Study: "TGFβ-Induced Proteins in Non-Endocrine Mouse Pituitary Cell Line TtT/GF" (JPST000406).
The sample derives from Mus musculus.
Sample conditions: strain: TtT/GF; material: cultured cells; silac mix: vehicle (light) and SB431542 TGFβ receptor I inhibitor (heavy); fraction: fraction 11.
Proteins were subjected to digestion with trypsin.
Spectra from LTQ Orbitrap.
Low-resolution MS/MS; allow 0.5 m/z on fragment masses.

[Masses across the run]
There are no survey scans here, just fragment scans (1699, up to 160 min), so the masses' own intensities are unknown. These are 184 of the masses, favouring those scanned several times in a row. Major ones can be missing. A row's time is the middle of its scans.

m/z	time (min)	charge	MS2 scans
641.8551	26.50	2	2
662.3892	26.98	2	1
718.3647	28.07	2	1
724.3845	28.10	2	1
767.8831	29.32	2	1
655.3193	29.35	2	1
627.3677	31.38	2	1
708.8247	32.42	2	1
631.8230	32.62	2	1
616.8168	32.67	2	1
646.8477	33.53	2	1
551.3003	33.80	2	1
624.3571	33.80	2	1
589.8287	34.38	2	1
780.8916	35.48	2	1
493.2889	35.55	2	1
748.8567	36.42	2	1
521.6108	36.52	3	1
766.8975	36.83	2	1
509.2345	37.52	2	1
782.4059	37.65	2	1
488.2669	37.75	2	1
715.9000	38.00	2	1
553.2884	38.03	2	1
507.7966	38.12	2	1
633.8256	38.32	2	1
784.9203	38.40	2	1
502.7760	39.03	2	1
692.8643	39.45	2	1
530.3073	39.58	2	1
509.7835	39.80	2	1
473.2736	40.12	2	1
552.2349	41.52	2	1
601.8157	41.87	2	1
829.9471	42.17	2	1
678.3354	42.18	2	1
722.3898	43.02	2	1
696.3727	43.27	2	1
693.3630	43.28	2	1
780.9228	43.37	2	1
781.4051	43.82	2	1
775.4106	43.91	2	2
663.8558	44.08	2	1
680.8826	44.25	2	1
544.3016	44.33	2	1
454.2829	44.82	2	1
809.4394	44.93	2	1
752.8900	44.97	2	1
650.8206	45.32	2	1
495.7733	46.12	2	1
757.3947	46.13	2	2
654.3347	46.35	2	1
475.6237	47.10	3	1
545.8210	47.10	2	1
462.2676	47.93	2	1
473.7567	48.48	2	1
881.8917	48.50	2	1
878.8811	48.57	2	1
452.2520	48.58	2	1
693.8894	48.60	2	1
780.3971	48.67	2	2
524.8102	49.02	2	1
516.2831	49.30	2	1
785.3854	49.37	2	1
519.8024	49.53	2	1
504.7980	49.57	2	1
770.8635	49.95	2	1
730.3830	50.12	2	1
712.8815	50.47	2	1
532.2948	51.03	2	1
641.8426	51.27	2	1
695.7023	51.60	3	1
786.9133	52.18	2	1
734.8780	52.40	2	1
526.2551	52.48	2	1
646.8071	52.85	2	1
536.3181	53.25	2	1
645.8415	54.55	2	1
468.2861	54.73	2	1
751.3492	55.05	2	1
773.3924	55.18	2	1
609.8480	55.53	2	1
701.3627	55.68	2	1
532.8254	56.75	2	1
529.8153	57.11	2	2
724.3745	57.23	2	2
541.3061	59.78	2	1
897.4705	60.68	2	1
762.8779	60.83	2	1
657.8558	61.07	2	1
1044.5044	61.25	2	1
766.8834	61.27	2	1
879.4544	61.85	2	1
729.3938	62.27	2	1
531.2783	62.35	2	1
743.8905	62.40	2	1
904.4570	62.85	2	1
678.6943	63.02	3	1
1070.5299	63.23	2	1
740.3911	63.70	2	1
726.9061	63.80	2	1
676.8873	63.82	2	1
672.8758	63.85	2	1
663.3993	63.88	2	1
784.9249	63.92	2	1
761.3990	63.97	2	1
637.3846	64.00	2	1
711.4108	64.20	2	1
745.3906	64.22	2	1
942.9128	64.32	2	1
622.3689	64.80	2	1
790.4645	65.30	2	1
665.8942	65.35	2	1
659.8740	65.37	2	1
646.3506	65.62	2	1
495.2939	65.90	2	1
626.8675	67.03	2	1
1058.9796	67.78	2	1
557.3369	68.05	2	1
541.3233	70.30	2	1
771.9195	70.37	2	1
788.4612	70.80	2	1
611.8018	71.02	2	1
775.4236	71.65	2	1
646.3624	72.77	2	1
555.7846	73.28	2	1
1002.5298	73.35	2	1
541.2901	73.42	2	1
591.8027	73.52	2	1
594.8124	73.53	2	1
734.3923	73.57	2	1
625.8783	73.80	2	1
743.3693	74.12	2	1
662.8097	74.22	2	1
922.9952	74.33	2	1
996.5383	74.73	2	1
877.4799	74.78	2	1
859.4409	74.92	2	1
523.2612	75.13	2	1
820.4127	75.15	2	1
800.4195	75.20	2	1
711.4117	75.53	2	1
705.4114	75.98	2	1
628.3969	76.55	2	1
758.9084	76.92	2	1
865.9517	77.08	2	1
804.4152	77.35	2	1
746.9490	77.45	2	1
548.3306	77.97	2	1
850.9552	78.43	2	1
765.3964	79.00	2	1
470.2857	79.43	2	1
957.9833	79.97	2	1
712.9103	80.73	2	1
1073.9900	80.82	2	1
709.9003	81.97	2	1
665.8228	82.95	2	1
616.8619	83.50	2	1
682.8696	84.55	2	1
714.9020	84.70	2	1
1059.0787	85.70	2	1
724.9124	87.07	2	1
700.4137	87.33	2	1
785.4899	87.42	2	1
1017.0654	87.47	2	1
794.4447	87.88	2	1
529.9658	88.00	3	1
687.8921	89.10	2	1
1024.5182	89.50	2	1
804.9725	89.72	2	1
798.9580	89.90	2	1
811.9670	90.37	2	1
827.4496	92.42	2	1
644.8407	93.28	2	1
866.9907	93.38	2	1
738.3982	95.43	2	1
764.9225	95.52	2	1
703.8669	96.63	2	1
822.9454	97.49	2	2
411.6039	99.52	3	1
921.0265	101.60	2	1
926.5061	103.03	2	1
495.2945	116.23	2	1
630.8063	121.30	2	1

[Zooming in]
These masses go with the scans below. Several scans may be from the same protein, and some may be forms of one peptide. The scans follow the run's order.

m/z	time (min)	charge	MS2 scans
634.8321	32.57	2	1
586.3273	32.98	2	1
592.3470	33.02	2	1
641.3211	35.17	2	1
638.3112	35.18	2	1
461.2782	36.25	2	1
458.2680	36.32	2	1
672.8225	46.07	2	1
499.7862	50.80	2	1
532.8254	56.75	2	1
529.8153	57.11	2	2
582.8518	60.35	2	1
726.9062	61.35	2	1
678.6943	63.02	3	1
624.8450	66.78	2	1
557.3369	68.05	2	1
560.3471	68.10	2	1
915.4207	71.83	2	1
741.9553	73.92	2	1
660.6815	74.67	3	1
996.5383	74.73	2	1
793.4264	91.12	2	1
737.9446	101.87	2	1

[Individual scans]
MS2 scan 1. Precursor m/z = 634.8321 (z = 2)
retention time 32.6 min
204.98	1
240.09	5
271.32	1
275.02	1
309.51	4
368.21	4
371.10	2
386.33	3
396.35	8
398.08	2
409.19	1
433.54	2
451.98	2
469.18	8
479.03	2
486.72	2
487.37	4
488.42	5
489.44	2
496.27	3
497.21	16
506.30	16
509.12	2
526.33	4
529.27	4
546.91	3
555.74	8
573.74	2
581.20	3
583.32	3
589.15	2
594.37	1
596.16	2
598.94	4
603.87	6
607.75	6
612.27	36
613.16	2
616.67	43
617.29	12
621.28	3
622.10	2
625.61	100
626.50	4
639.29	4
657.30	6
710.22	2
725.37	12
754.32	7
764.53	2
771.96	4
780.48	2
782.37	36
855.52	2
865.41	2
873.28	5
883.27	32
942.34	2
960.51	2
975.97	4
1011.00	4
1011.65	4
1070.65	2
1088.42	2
Candidate sequences:
* GTVQTGLDTSQR[Label:13C(6)]	high, 99%
Assignments: precursor-H2O^2 at 625.61; y5 at 612.27; y7 at 782.37; y8 at 883.27; y4 at 497.21; y9^2 at 506.30; y6 at 725.37; y3 at 396.35; y10^2 at 555.74; b5-H2O at 469.18; b8-H2O at 754.32; b7 at 657.30; b9 at 873.28; b3-H2O at 240.09; b6-H2O at 526.33; y9 at 1011.65; b7-H2O at 639.29; b5 at 487.37; b4-H2O at 368.21; b4 at 386.33; b9-H2O at 855.52; b10-H2O at 942.34; b10 at 960.51; y5+i at 613.16

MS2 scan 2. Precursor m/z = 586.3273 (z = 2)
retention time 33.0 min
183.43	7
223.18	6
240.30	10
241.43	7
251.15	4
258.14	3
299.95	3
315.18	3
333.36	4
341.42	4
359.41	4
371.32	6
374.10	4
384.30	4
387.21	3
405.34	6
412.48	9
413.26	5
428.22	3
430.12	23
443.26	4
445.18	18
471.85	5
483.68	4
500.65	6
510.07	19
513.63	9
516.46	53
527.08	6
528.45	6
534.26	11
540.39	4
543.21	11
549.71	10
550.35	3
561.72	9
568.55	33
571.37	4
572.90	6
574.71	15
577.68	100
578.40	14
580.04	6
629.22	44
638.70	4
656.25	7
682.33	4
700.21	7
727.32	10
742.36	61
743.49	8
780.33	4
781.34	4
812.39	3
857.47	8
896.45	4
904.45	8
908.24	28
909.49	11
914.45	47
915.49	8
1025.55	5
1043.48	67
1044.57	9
Candidate sequences:
* KEGDLLAAQAR	high, 99%
Assignments: precursor-H2O^2 at 577.68; y10 at 1043.48; y7 at 742.36; y5 at 516.46; y9 at 914.45; y6 at 629.22; b4 at 430.12; y4 at 445.18; b5 at 543.21; b7 at 727.32; y10+i at 1044.57; y8 at 857.47; y7+i at 743.49; y9+i at 915.49; b6 at 656.25; y10-H2O at 1025.55; b8-NH3 at 781.34; b8-H2O at 780.33; y9-H2O at 896.45; y3 at 374.10; y4-NH3 at 428.22; b2 at 258.14

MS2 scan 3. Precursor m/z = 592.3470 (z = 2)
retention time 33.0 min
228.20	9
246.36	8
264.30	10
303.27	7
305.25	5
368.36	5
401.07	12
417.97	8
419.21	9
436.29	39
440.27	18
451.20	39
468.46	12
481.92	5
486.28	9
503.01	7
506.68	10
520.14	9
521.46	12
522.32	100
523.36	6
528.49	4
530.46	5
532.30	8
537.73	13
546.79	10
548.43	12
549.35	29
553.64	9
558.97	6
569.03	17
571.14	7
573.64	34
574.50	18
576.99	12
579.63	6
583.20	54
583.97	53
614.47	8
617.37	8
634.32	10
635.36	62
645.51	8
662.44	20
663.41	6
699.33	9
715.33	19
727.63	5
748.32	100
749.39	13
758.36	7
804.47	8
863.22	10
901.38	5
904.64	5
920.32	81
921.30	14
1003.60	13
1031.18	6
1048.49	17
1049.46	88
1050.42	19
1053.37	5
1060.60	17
Candidate sequences:
* K[Label:13C(6)]EGDLLAAQAR[Label:13C(6)]	high, 99%
Assignments: y7 at 748.32; y5 at 522.32; y10 at 1049.46; y9 at 920.32; y6 at 635.36; precursor-H2O^2 at 583.20; y4 at 451.20; b4 at 436.29; b5 at 549.35; b6 at 662.44; b7-H2O at 715.33; y10+i at 1050.42; y9+i at 921.30; y7+i at 749.39; b10 at 1003.60; b2 at 264.30; b4-NH3 at 419.21; b5-NH3 at 532.30; y6-H2O at 617.37; b8 at 804.47; b3-H2O at 303.27; b6+i at 663.41; y5+i at 523.36

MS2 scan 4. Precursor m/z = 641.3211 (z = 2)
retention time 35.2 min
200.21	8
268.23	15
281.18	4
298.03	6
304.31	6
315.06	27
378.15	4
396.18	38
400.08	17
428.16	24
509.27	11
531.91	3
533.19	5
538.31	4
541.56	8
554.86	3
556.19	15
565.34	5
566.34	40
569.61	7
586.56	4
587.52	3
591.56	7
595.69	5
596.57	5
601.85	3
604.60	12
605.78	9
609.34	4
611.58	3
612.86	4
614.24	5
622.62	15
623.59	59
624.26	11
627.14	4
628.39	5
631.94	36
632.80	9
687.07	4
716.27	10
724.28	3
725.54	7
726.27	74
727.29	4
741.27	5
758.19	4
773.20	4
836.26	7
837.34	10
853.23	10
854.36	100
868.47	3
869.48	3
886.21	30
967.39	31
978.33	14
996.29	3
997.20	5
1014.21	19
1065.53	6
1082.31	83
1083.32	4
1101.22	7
Candidate sequences:
* AQDIQC[Carbamidomethyl]GLQSR[Label:13C(6)]	high, 99%
Assignments: y7 at 854.36; y9 at 1082.31; y6 at 726.27; y5 at 566.34; y3 at 396.18; precursor-H2O^2 at 631.94; y8 at 967.39; b8 at 886.21; b3 at 315.06; b4 at 428.16; a4 at 400.08; y2 at 268.23; b5 at 556.19; y4 at 509.27; b6 at 716.27; y7-NH3 at 837.34; y7-H2O at 836.26; y9-NH3 at 1065.53; b3-NH3 at 298.03; y6+i at 727.29; b7 at 773.20; y9+i at 1083.32; b5-H2O at 538.31; y3-H2O at 378.15; b9-H2O at 996.29; b8-H2O at 868.47

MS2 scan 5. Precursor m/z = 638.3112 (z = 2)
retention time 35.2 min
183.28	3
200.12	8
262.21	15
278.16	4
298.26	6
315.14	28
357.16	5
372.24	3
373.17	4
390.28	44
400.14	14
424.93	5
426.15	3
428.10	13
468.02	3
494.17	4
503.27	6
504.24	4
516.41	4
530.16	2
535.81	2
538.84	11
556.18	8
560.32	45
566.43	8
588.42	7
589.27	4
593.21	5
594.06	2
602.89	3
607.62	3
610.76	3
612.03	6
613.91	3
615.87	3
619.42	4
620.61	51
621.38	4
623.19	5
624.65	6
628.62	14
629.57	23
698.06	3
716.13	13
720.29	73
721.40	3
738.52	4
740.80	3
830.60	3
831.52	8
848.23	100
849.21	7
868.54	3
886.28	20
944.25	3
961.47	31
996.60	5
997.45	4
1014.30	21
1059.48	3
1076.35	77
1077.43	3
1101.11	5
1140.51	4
Compared with scan 4, the neutral mass is about 6.02 Da lighter. Shared peaks include scan 4's b3, b4, b5, b6 and b8. Moved by the same mass: that scan's y2 to 262.21, y3 to 390.28, y4 to 503.27, y5 to 560.32, y6 to 720.29.
Candidate sequences:
* AQDIQC[Carbamidomethyl]GLQSR	high, 99%
Assignments: y7 at 848.23; y9 at 1076.35; y6 at 720.29; y5 at 560.32; y3 at 390.28; y8 at 961.47; b3 at 315.14; precursor-H2O^2 at 629.57; b9 at 1014.30; b8 at 886.28; y2 at 262.21; a4 at 400.14; b6 at 716.13; b4 at 428.10; y9^2 at 538.84; b5 at 556.18; b2 at 200.12; y7+i at 849.21; y4 at 503.27; y3-NH3 at 373.17; y9+i at 1077.43; y6+i at 721.40; y10^2 at 602.89; y9-NH3 at 1059.48

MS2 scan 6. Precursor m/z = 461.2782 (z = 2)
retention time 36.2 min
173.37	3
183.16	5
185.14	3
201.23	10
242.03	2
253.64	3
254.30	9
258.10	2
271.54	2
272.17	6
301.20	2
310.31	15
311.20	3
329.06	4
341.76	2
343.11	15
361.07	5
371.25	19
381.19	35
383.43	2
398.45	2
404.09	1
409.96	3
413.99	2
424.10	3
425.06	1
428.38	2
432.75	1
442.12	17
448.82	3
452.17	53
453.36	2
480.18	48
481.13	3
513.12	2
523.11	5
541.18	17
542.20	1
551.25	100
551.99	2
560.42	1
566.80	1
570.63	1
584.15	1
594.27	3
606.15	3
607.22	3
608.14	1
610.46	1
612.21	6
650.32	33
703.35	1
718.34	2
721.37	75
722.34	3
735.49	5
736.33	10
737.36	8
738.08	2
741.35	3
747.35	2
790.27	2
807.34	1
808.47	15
Candidate sequences:
* ISAVAVAER[Label:13C(6)]	high, 99%
Assignments: y5 at 551.25; y7 at 721.37; precursor-H2O^2 at 452.17; y4 at 480.18; y3 at 381.19; y6 at 650.32; b4 at 371.25; b5 at 442.12; b6 at 541.18; y2 at 310.31; a4 at 343.11; y8 at 808.47; b2 at 201.23; b3-H2O at 254.30; b3 at 272.17; b7 at 612.21; b2-H2O at 183.16; y7+i at 722.34; b8 at 741.35; b5-H2O at 424.10; b7-H2O at 594.27; y4+i at 481.13; b6+i at 542.20; b5-H2O+i at 425.06

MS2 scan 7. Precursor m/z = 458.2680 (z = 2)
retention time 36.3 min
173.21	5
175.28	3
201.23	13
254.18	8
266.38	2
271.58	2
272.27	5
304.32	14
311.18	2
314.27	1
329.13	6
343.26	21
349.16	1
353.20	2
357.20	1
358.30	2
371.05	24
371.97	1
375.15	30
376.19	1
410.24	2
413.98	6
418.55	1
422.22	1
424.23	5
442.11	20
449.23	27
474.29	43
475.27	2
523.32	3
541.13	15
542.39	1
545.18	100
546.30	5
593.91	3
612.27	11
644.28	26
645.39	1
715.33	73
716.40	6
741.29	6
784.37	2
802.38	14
Relative to scan 6, the neutral mass is about 6.02 Da lighter. The peaks in common include scan 6's b2, b3, b4, b5, b6, b7 and b8. Shifted by that mass: scan 6's y2 to 304.32, y3 to 375.15, y4 to 474.29, y5 to 545.18, y6 to 644.28.
Candidate sequences:
* ISAVAVAER	high, 99%
Assignments: y5 at 545.18; y7 at 715.33; y4 at 474.29; y3 at 375.15; precursor-H2O^2 at 449.23; y6 at 644.28; b4 at 371.05; a4 at 343.26; b5 at 442.11; b6 at 541.13; y8 at 802.38; y2 at 304.32; b2 at 201.23; b7 at 612.27; b3-H2O at 254.18; y7+i at 716.40; b8 at 741.29; b5-H2O at 424.23; b3 at 272.27; y5+i at 546.30; a2 at 173.21; y1 at 175.28; b6-H2O at 523.32; y8-H2O at 784.37; b4-H2O at 353.20; y4+i at 475.27; b4+i at 371.97; y3+i at 376.19; y6+i at 645.39

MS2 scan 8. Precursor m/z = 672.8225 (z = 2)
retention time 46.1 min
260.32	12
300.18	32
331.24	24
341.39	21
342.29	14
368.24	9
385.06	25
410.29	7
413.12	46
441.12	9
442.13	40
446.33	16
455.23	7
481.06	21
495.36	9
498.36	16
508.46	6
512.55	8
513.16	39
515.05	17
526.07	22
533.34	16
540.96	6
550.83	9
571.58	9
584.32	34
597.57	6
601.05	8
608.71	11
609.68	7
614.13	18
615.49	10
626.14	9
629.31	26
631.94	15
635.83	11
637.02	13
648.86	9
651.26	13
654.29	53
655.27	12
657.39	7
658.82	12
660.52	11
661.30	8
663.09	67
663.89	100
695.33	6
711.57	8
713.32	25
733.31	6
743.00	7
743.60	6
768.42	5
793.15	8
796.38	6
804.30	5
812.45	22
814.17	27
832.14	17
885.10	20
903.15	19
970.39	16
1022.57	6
Candidate sequences:
* AATMSAVEAATC[Carbamidomethyl]R[Label:13C(6)]	high, 99%
Assignments: precursor-H2O^2 at 663.89; y3 at 442.13; y4 at 513.16; y5 at 584.32; b9-H2O at 814.17; y6 at 713.32; y7 at 812.45; b7-H2O at 614.13; b6-H2O at 515.05; b9 at 832.14; y9 at 970.39; b6 at 533.34; y6-H2O at 695.33; a8 at 733.31; a9 at 804.30

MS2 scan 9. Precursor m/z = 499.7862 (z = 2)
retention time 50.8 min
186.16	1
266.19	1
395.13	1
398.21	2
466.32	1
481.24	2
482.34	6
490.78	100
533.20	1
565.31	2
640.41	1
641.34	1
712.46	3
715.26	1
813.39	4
Candidate sequences:
* ANTFVAELK[Label:13C(6)]	high, 99%
Assignments: precursor-H2O^2 at 490.78; y7 at 813.39; y6 at 712.46; y5 at 565.31; y7-H2O^2 at 398.21; b5 at 533.20; y2 at 266.19; b7-H2O at 715.26

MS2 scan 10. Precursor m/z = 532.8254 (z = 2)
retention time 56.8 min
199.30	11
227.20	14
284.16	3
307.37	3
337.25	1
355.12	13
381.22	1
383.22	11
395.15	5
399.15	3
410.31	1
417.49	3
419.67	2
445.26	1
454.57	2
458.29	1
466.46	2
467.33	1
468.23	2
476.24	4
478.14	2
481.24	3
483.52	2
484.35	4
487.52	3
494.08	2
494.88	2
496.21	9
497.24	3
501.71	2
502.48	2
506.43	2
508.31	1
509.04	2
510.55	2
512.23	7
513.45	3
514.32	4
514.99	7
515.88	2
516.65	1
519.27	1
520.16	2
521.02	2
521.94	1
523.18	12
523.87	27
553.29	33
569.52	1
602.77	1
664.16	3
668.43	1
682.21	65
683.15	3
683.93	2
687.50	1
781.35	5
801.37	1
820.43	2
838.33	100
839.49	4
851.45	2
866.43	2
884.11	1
Candidate sequences:
* LLGVEGTTLR[Label:13C(6)]	high, 99%
Assignments: y8 at 838.33; y6 at 682.21; y5 at 553.29; precursor-H2O^2 at 523.87; b2 at 227.20; a4 at 355.12; b4 at 383.22; y4 at 496.21; b5 at 512.23; y7 at 781.35; y3 at 395.15; y8+i at 839.49; y9^2 at 476.24; y6+i at 683.15; b3 at 284.16; y4+i at 497.24; y4-H2O at 478.14; y8-H2O at 820.43

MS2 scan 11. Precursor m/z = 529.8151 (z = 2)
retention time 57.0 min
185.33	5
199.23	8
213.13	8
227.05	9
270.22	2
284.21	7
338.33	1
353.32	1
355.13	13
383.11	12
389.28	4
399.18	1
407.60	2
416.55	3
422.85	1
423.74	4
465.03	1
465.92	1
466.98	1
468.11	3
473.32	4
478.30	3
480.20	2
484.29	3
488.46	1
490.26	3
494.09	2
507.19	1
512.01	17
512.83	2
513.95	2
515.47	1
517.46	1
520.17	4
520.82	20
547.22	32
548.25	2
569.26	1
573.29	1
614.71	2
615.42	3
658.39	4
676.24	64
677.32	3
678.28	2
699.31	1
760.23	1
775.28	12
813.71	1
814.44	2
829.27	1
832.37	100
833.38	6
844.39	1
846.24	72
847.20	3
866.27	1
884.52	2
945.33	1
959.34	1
Compared with scan 10, this peptide measures about 6.02 Da lighter. Recurring here: that scan's b2, b3, b4 and b5. Shifted by that mass: scan 10's y3 to 389.28, y4 to 490.26, y5 to 547.22, y6 to 676.24, y7 to 775.28.
Candidate sequences:
* LLGVEGTTLR	high, 99%
Assignments: y8 at 832.37; y6 at 676.24; y5 at 547.22; precursor-H2O^2 at 520.82; b5 at 512.01; a4 at 355.13; b4 at 383.11; y7 at 775.28; b2 at 227.05; a2 at 199.23; b3 at 284.21; y8+i at 833.38; y3 at 389.28; y6-H2O at 658.39; a5 at 484.29; y6+i at 677.32; y4 at 490.26; y8^2 at 416.55; y8-H2O at 814.44; y5+i at 548.25; b5+i at 512.83

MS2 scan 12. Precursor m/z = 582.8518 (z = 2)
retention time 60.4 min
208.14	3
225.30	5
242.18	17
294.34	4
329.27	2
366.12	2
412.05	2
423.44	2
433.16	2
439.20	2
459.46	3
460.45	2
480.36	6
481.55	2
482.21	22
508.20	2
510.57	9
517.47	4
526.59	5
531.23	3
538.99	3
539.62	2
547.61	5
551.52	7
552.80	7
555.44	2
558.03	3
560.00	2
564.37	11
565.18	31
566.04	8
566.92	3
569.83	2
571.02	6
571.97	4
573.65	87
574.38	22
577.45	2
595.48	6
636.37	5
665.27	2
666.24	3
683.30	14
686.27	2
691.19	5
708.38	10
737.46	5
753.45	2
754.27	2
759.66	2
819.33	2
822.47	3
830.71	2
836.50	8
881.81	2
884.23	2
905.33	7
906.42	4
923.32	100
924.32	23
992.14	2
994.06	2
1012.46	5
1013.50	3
Candidate sequences:
* LQSQLLSIEK[Label:13C(6)]	low, 50%
* LQSQLLSLEK[Label:13C(6)]	low, 50%
Assignments under the best match: y8 at 923.32; precursor-H2O^2 at 573.65; y8+i at 924.32; y4 at 482.21; b2 at 242.18; b6 at 683.30; y6 at 708.38; y7 at 836.50; b9 at 1012.46; b9+i at 1013.50; b6-NH3 at 666.24; b6-H2O at 665.27; y7-NH3 at 819.33; b4-H2O at 439.20

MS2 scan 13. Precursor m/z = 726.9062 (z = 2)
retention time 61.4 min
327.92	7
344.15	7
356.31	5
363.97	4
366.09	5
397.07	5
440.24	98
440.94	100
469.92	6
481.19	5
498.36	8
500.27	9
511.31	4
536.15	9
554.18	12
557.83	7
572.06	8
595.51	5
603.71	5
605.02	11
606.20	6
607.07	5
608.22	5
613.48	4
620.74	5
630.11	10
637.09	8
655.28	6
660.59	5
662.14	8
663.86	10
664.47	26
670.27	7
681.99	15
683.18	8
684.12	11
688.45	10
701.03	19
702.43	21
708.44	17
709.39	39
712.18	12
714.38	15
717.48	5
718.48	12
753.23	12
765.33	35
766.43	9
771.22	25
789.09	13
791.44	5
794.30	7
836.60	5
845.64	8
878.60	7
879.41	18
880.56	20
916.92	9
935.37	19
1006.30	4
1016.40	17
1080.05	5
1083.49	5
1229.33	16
Candidate sequences:
* DTVTTGLTGAVNVAK[Label:13C(6)]	high, 99%
Assignments: y9^2 at 440.24; y8 at 765.33; y7 at 664.47; b8-H2O at 771.22; y10 at 935.37; b11 at 1016.40; b13 at 1229.33; b8 at 789.09; b7 at 688.45; b5-H2O at 500.27; y5 at 536.15; y8+i at 766.43; y9 at 878.60; b7-H2O at 670.27

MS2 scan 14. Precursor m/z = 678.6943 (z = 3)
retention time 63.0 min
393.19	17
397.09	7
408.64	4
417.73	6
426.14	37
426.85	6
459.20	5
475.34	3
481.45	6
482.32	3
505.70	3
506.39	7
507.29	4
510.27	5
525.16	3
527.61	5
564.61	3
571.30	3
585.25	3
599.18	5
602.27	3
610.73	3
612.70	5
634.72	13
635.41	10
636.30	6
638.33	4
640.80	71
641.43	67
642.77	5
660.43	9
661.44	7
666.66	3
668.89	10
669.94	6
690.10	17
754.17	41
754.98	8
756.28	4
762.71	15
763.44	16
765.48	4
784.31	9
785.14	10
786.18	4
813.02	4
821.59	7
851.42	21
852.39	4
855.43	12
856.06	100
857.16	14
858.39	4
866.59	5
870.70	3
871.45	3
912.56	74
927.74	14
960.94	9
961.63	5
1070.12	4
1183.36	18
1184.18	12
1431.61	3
Candidate sequences:
* LPLWQQAC[Carbamidomethyl]ADPNK[Label:13C(6)]IPDR[Label:13C(6)]	high, 99%
Assignments: y14^2 at 856.06; y15^2 at 912.56; b11^2 at 640.80; y6 at 754.17; y7^2 at 426.14; y7 at 851.42; b10 at 1183.36; y3 at 393.19; y12-H2O^2 or y12-NH3^2 at 690.10; y13^2 at 762.71; b16^2 at 927.74; y11^2 at 634.72; b10+i at 1184.18; y16^2 at 960.94; y6+i at 754.98; b14^2 at 821.59; y4 at 506.39; b4 at 510.27; y10^2 at 599.18; y7+i at 852.39; b5 at 638.33

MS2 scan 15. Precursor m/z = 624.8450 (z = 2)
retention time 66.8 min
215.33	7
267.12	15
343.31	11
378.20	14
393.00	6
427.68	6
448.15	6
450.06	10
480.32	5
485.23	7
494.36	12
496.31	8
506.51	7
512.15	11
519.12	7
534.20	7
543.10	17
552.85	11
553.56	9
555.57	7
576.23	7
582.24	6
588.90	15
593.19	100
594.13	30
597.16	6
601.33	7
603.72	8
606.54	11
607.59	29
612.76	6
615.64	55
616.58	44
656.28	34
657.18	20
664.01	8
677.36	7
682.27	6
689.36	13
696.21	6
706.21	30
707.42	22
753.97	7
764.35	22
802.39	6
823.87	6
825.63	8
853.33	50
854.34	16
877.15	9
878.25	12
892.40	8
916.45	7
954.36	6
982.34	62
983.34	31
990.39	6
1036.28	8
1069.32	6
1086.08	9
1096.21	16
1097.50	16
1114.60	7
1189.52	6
Candidate sequences:
* R[Label:13C(6)]APFDLFENK[Label:13C(6)]	high, 99%
Assignments: b5 at 593.19; b8 at 982.34; precursor-H2O^2 at 615.64; b7 at 853.33; y5 at 656.28; b8+i at 983.34; b6 at 706.21; b5+i at 594.13; y4 at 543.10; b9 at 1096.21; b7+i at 854.34; y2 at 267.12; b6-NH3 at 689.36; a4 at 450.06; b5-NH3 at 576.23; a8 at 954.36; y9-NH3 at 1069.32

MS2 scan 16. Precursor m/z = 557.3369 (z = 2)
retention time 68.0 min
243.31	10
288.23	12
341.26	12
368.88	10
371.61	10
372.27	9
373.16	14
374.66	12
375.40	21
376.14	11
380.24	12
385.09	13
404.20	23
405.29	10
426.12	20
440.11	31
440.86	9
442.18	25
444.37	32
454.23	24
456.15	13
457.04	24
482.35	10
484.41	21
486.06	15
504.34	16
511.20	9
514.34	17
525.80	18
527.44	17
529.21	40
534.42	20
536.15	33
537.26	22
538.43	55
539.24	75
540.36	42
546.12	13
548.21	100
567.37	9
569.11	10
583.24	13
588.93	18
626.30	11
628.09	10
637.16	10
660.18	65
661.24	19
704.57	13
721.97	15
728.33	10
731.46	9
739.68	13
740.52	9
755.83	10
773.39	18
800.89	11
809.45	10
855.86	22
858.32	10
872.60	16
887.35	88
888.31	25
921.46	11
Candidate sequences:
* LINLVGESLR	high, 99%
Assignments: precursor-H2O^2 at 548.21; y8 at 887.35; y6 at 660.18; y8^2 at 444.37; y8+i at 888.31; b4 at 454.23; y6+i at 661.24; y7 at 773.39; y4 at 504.34; y2 at 288.23; b3 at 341.26; b9-H2O at 921.46; b8-NH3 at 809.45

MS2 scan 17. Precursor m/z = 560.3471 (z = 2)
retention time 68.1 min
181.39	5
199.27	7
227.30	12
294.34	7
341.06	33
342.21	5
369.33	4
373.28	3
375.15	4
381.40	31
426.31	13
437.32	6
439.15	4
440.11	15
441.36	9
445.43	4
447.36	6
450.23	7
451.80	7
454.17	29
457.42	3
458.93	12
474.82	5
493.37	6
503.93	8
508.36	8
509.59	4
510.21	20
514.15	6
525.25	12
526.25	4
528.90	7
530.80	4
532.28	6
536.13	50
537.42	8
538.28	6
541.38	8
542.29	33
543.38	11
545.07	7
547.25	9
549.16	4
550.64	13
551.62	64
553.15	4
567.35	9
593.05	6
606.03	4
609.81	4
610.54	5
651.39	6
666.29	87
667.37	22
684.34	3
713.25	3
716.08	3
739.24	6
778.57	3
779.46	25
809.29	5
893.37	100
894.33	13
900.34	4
Compared with scan 16, this peptide measures about 6.02 Da heavier. The peaks in common include that scan's b3 and b4. Moved by the same mass: that scan's y2 to 294.34, y4 to 510.21, y6 to 666.29, y7 to 779.46, y8 to 893.37.
Candidate sequences:
* LINLVGESLR[Label:13C(6)]	high, 99%
Assignments: y8 at 893.37; y6 at 666.29; precursor-H2O^2 at 551.62; b3 at 341.06; y3 at 381.40; b4 at 454.17; y7 at 779.46; y6+i at 667.37; y4 at 510.21; y8+i at 894.33; a4 at 426.31; b2 at 227.30; y5 at 567.35; y9^2 at 503.93; y2 at 294.34; b4-NH3 at 437.32; b7 at 739.24; b8-NH3 at 809.29; y5-H2O at 549.16; b5 at 553.15

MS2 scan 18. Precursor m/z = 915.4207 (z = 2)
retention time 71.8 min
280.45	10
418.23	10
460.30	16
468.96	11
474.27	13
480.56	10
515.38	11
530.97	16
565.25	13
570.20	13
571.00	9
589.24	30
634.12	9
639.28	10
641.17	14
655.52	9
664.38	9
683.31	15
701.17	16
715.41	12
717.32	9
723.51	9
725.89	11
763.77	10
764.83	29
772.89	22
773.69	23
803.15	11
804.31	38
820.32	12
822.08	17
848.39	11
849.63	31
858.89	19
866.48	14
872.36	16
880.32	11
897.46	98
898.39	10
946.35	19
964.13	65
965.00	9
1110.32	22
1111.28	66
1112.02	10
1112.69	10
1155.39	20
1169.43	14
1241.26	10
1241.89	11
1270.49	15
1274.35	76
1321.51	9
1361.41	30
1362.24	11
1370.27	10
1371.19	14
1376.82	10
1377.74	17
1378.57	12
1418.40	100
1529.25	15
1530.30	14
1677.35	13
Candidate sequences:
* LGIQGSYFC[Carbamidomethyl]SQEC[Carbamidomethyl]FK[Label:13C(6)]	high, 99%
Assignments: y11 at 1418.40; y9 at 1274.35; y8 at 1111.28; y7 at 964.13; y6 at 804.31; y10 at 1361.41; y4 at 589.24; y12^2 at 773.69; y14^2 at 858.89; y3 at 460.30; b8 at 866.48; y10+i at 1362.24; b8-H2O at 848.39; b5 at 468.96; b11 at 1241.26; b12 at 1370.27; y5 at 717.32; y7+i at 965.00

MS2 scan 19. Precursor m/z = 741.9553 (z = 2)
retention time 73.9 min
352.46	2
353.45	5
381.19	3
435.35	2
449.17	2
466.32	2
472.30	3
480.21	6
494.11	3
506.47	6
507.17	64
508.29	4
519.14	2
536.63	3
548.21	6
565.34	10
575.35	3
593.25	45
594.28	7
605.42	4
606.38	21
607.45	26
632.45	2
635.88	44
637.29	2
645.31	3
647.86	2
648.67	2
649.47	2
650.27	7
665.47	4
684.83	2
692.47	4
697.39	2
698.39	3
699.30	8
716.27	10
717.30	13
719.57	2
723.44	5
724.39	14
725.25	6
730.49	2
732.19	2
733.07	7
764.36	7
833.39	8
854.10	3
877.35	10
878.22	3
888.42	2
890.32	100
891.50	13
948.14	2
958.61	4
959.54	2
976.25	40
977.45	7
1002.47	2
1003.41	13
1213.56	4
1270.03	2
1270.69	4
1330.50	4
Candidate sequences:
* VLGPLIGVQVPQEK[Label:13C(6)]	high, 99%
Assignments: y8 at 890.32; y4 at 507.17; b6 at 593.25; y12^2 at 635.88; y11^2 at 607.45; y5 at 606.38; y8+i at 891.50; y6-NH3 at 717.30; y9 at 1003.41; b9 at 877.35; a6 at 565.34; y6-H2O at 716.27; y7 at 833.39; b6+i at 594.28; b7 at 650.27; b5 at 480.21; b13 at 1330.50; y11 at 1213.56; y13^2 at 692.47; y12 at 1270.69; b10-H2O at 958.61; y4+i at 508.29; b6-H2O at 575.35; b9+i at 878.22

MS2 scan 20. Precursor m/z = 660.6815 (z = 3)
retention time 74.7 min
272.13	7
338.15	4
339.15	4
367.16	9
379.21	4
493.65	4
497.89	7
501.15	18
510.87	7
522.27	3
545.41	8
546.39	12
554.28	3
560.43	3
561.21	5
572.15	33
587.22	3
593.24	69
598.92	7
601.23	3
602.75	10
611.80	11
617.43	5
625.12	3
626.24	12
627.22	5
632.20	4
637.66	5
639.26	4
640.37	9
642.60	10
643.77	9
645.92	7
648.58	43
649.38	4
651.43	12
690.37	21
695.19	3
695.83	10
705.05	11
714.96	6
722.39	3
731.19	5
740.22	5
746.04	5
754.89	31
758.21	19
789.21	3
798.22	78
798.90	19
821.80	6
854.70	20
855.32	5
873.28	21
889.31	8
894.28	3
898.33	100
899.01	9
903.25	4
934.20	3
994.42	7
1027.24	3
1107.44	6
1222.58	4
Candidate sequences:
* LASLSEKPPAIDWAYYR	high, 99%
Assignments: y15^2 at 898.33; y13^2 at 798.22; y4 at 572.15; y12^2 at 754.89; y11^2 at 690.37; y6 at 873.28; y14^2 at 854.70; y5 at 758.21; y3 at 501.15; y10^2 at 626.24; b12^2 at 611.80; b13^2 at 705.05; b12-H2O^2 at 602.75; b13-H2O^2 at 695.83; b4-H2O at 367.16; b11-H2O^2 at 545.41; b10 at 994.42; b3 at 272.13; b11 at 1107.44; b15^2 at 821.80; b12 at 1222.58; y2 at 338.15; y7^2 at 493.65; b6 at 601.23

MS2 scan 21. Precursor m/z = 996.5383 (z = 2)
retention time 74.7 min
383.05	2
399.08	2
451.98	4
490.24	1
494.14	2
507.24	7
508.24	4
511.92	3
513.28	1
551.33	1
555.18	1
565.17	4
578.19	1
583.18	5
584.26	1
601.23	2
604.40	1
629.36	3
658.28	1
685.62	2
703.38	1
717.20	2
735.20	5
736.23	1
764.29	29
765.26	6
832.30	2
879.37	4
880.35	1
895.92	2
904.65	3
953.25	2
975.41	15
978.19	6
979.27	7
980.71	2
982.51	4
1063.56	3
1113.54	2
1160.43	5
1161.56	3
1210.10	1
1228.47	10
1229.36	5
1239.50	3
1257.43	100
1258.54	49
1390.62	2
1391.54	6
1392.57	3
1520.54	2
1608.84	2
Candidate sequences:
* LASLSEK[Label:13C(6)]PPAIDWAYYR[Label:13C(6)]	high, 99%
Assignments: y10 at 1257.43; y10+i at 1258.54; y5 at 764.29; y7-NH3 at 975.41; b12 at 1228.47; y3 at 507.24; y11 at 1391.54; y5+i at 765.26; b12+i at 1229.36; b7 at 735.20; y9 at 1160.43; b6-H2O at 583.18; y6 at 879.37; b10-H2O at 982.51; y10-H2O at 1239.50; y15^2 at 904.65; y11+i at 1392.57; y8 at 1063.56; y9+i at 1161.56; y10^2 at 629.36; b7-H2O at 717.20; b11 at 1113.54; b8 at 832.30; y4 at 578.19; b7+i at 736.23; y6+i at 880.35; b6-H2O+i at 584.26

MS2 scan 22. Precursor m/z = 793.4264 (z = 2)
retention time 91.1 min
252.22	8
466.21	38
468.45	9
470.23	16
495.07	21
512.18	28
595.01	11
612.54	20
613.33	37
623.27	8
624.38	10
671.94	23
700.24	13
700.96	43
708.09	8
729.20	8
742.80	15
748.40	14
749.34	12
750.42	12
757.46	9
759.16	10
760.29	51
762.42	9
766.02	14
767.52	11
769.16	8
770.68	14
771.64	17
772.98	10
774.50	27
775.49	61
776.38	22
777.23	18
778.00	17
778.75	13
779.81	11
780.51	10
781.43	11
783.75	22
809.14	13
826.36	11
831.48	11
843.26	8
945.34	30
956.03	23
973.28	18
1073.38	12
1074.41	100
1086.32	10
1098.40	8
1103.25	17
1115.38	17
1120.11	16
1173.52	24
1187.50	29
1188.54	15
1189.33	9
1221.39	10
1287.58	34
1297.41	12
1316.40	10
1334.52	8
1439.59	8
Candidate sequences:
* ANINVENAFFTLAR[Label:13C(6)]	high, 99%
Assignments: y9 at 1074.41; y6 at 760.29; y12^2 at 700.96; y4 at 466.21; y5 at 613.33; y11 at 1287.58; y8 at 945.34; b5 at 512.18; y10 at 1173.52; b5-NH3 at 495.07; b9 at 973.28; b8 at 826.36; y7 at 831.48; b11 at 1221.39; y2 at 252.22; b6-H2O at 623.27; b12 at 1334.52

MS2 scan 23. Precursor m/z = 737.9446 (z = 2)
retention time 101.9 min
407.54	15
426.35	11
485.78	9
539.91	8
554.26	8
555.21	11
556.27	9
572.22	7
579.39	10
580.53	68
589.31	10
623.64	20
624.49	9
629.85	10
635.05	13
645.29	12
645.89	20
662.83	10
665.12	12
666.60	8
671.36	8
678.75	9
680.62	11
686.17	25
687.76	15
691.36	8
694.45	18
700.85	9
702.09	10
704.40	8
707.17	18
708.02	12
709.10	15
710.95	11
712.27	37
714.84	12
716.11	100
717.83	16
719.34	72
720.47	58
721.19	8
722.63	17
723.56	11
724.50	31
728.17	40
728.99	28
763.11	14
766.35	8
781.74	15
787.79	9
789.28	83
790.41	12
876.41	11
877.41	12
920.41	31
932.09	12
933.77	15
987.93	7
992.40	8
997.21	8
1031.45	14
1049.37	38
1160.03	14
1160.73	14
Candidate sequences:
* ALLQEMPLTALLR[Label:13C(6)]	high, 99%
Assignments: y7 at 789.28; y9 at 1049.37; y8 at 920.41; b6 at 686.17; y11^2 at 645.89; y9-H2O at 1031.45; y7+i at 790.41; b5 at 555.21; y10^2 at 589.31; y5 at 579.39; b9 at 997.21; b7-NH3 at 766.35

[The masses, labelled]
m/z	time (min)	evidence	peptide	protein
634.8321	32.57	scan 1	GTVQTGLDTSQR[Label:13C(6)]	Plin4
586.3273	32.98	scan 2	KEGDLLAAQAR	Lmna
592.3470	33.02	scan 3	K[Label:13C(6)]EGDLLAAQAR[Label:13C(6)]	Lmna
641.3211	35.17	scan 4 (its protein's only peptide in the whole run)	AQDIQC[Carbamidomethyl]GLQSR[Label:13C(6)]	Nudcd2 (rests on one peptide)
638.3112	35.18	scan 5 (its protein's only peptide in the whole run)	AQDIQC[Carbamidomethyl]GLQSR	Nudcd2 (rests on one peptide)
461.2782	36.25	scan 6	ISAVAVAER[Label:13C(6)]	Dhx9
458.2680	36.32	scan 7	ISAVAVAER	Dhx9
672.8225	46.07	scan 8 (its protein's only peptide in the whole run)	AATMSAVEAATC[Carbamidomethyl]R[Label:13C(6)]	Pycr3 (rests on one peptide)
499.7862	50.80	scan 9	ANTFVAELK[Label:13C(6)]	Mdh2
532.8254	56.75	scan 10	LLGVEGTTLR[Label:13C(6)]	Myo1c
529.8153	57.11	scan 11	LLGVEGTTLR	Myo1c
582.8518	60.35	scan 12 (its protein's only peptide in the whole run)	LQSQLLSIEK[Label:13C(6)] (I or L uncertain)	Dnm2 (or a close relative) (rests on one peptide)
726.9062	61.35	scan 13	DTVTTGLTGAVNVAK[Label:13C(6)]	Plin4
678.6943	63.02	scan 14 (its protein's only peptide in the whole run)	LPLWQQAC[Carbamidomethyl]ADPNK[Label:13C(6)]IPDR[Label:13C(6)]	Baiap2 (rests on one peptide)
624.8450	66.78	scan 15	R[Label:13C(6)]APFDLFENK[Label:13C(6)]	Hsp90ab1
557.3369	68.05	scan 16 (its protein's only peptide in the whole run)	LINLVGESLR	Bag6 (rests on one peptide)
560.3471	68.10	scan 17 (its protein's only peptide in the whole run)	LINLVGESLR[Label:13C(6)]	Bag6 (rests on one peptide)
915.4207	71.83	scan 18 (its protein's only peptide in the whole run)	LGIQGSYFC[Carbamidomethyl]SQEC[Carbamidomethyl]FK[Label:13C(6)]	Metap1 (rests on one peptide)
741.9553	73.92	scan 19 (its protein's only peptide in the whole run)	VLGPLIGVQVPQEK[Label:13C(6)]	Gstt2 (rests on one peptide)
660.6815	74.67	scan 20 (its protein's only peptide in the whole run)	LASLSEKPPAIDWAYYR	Atp5pd (rests on one peptide)
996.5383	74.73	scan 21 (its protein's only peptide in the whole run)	LASLSEK[Label:13C(6)]PPAIDWAYYR[Label:13C(6)]	Atp5pd (rests on one peptide)
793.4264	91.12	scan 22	ANINVENAFFTLAR[Label:13C(6)]	Rab8a
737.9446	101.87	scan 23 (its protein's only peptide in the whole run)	ALLQEMPLTALLR[Label:13C(6)]	RO60 (rests on one peptide)

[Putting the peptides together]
- Scans 1 and 13: 2 peptides of Perilipin-4 (Plin4, O88492). These scans cover residues 231-245 and 774-785 of its 1403 residues.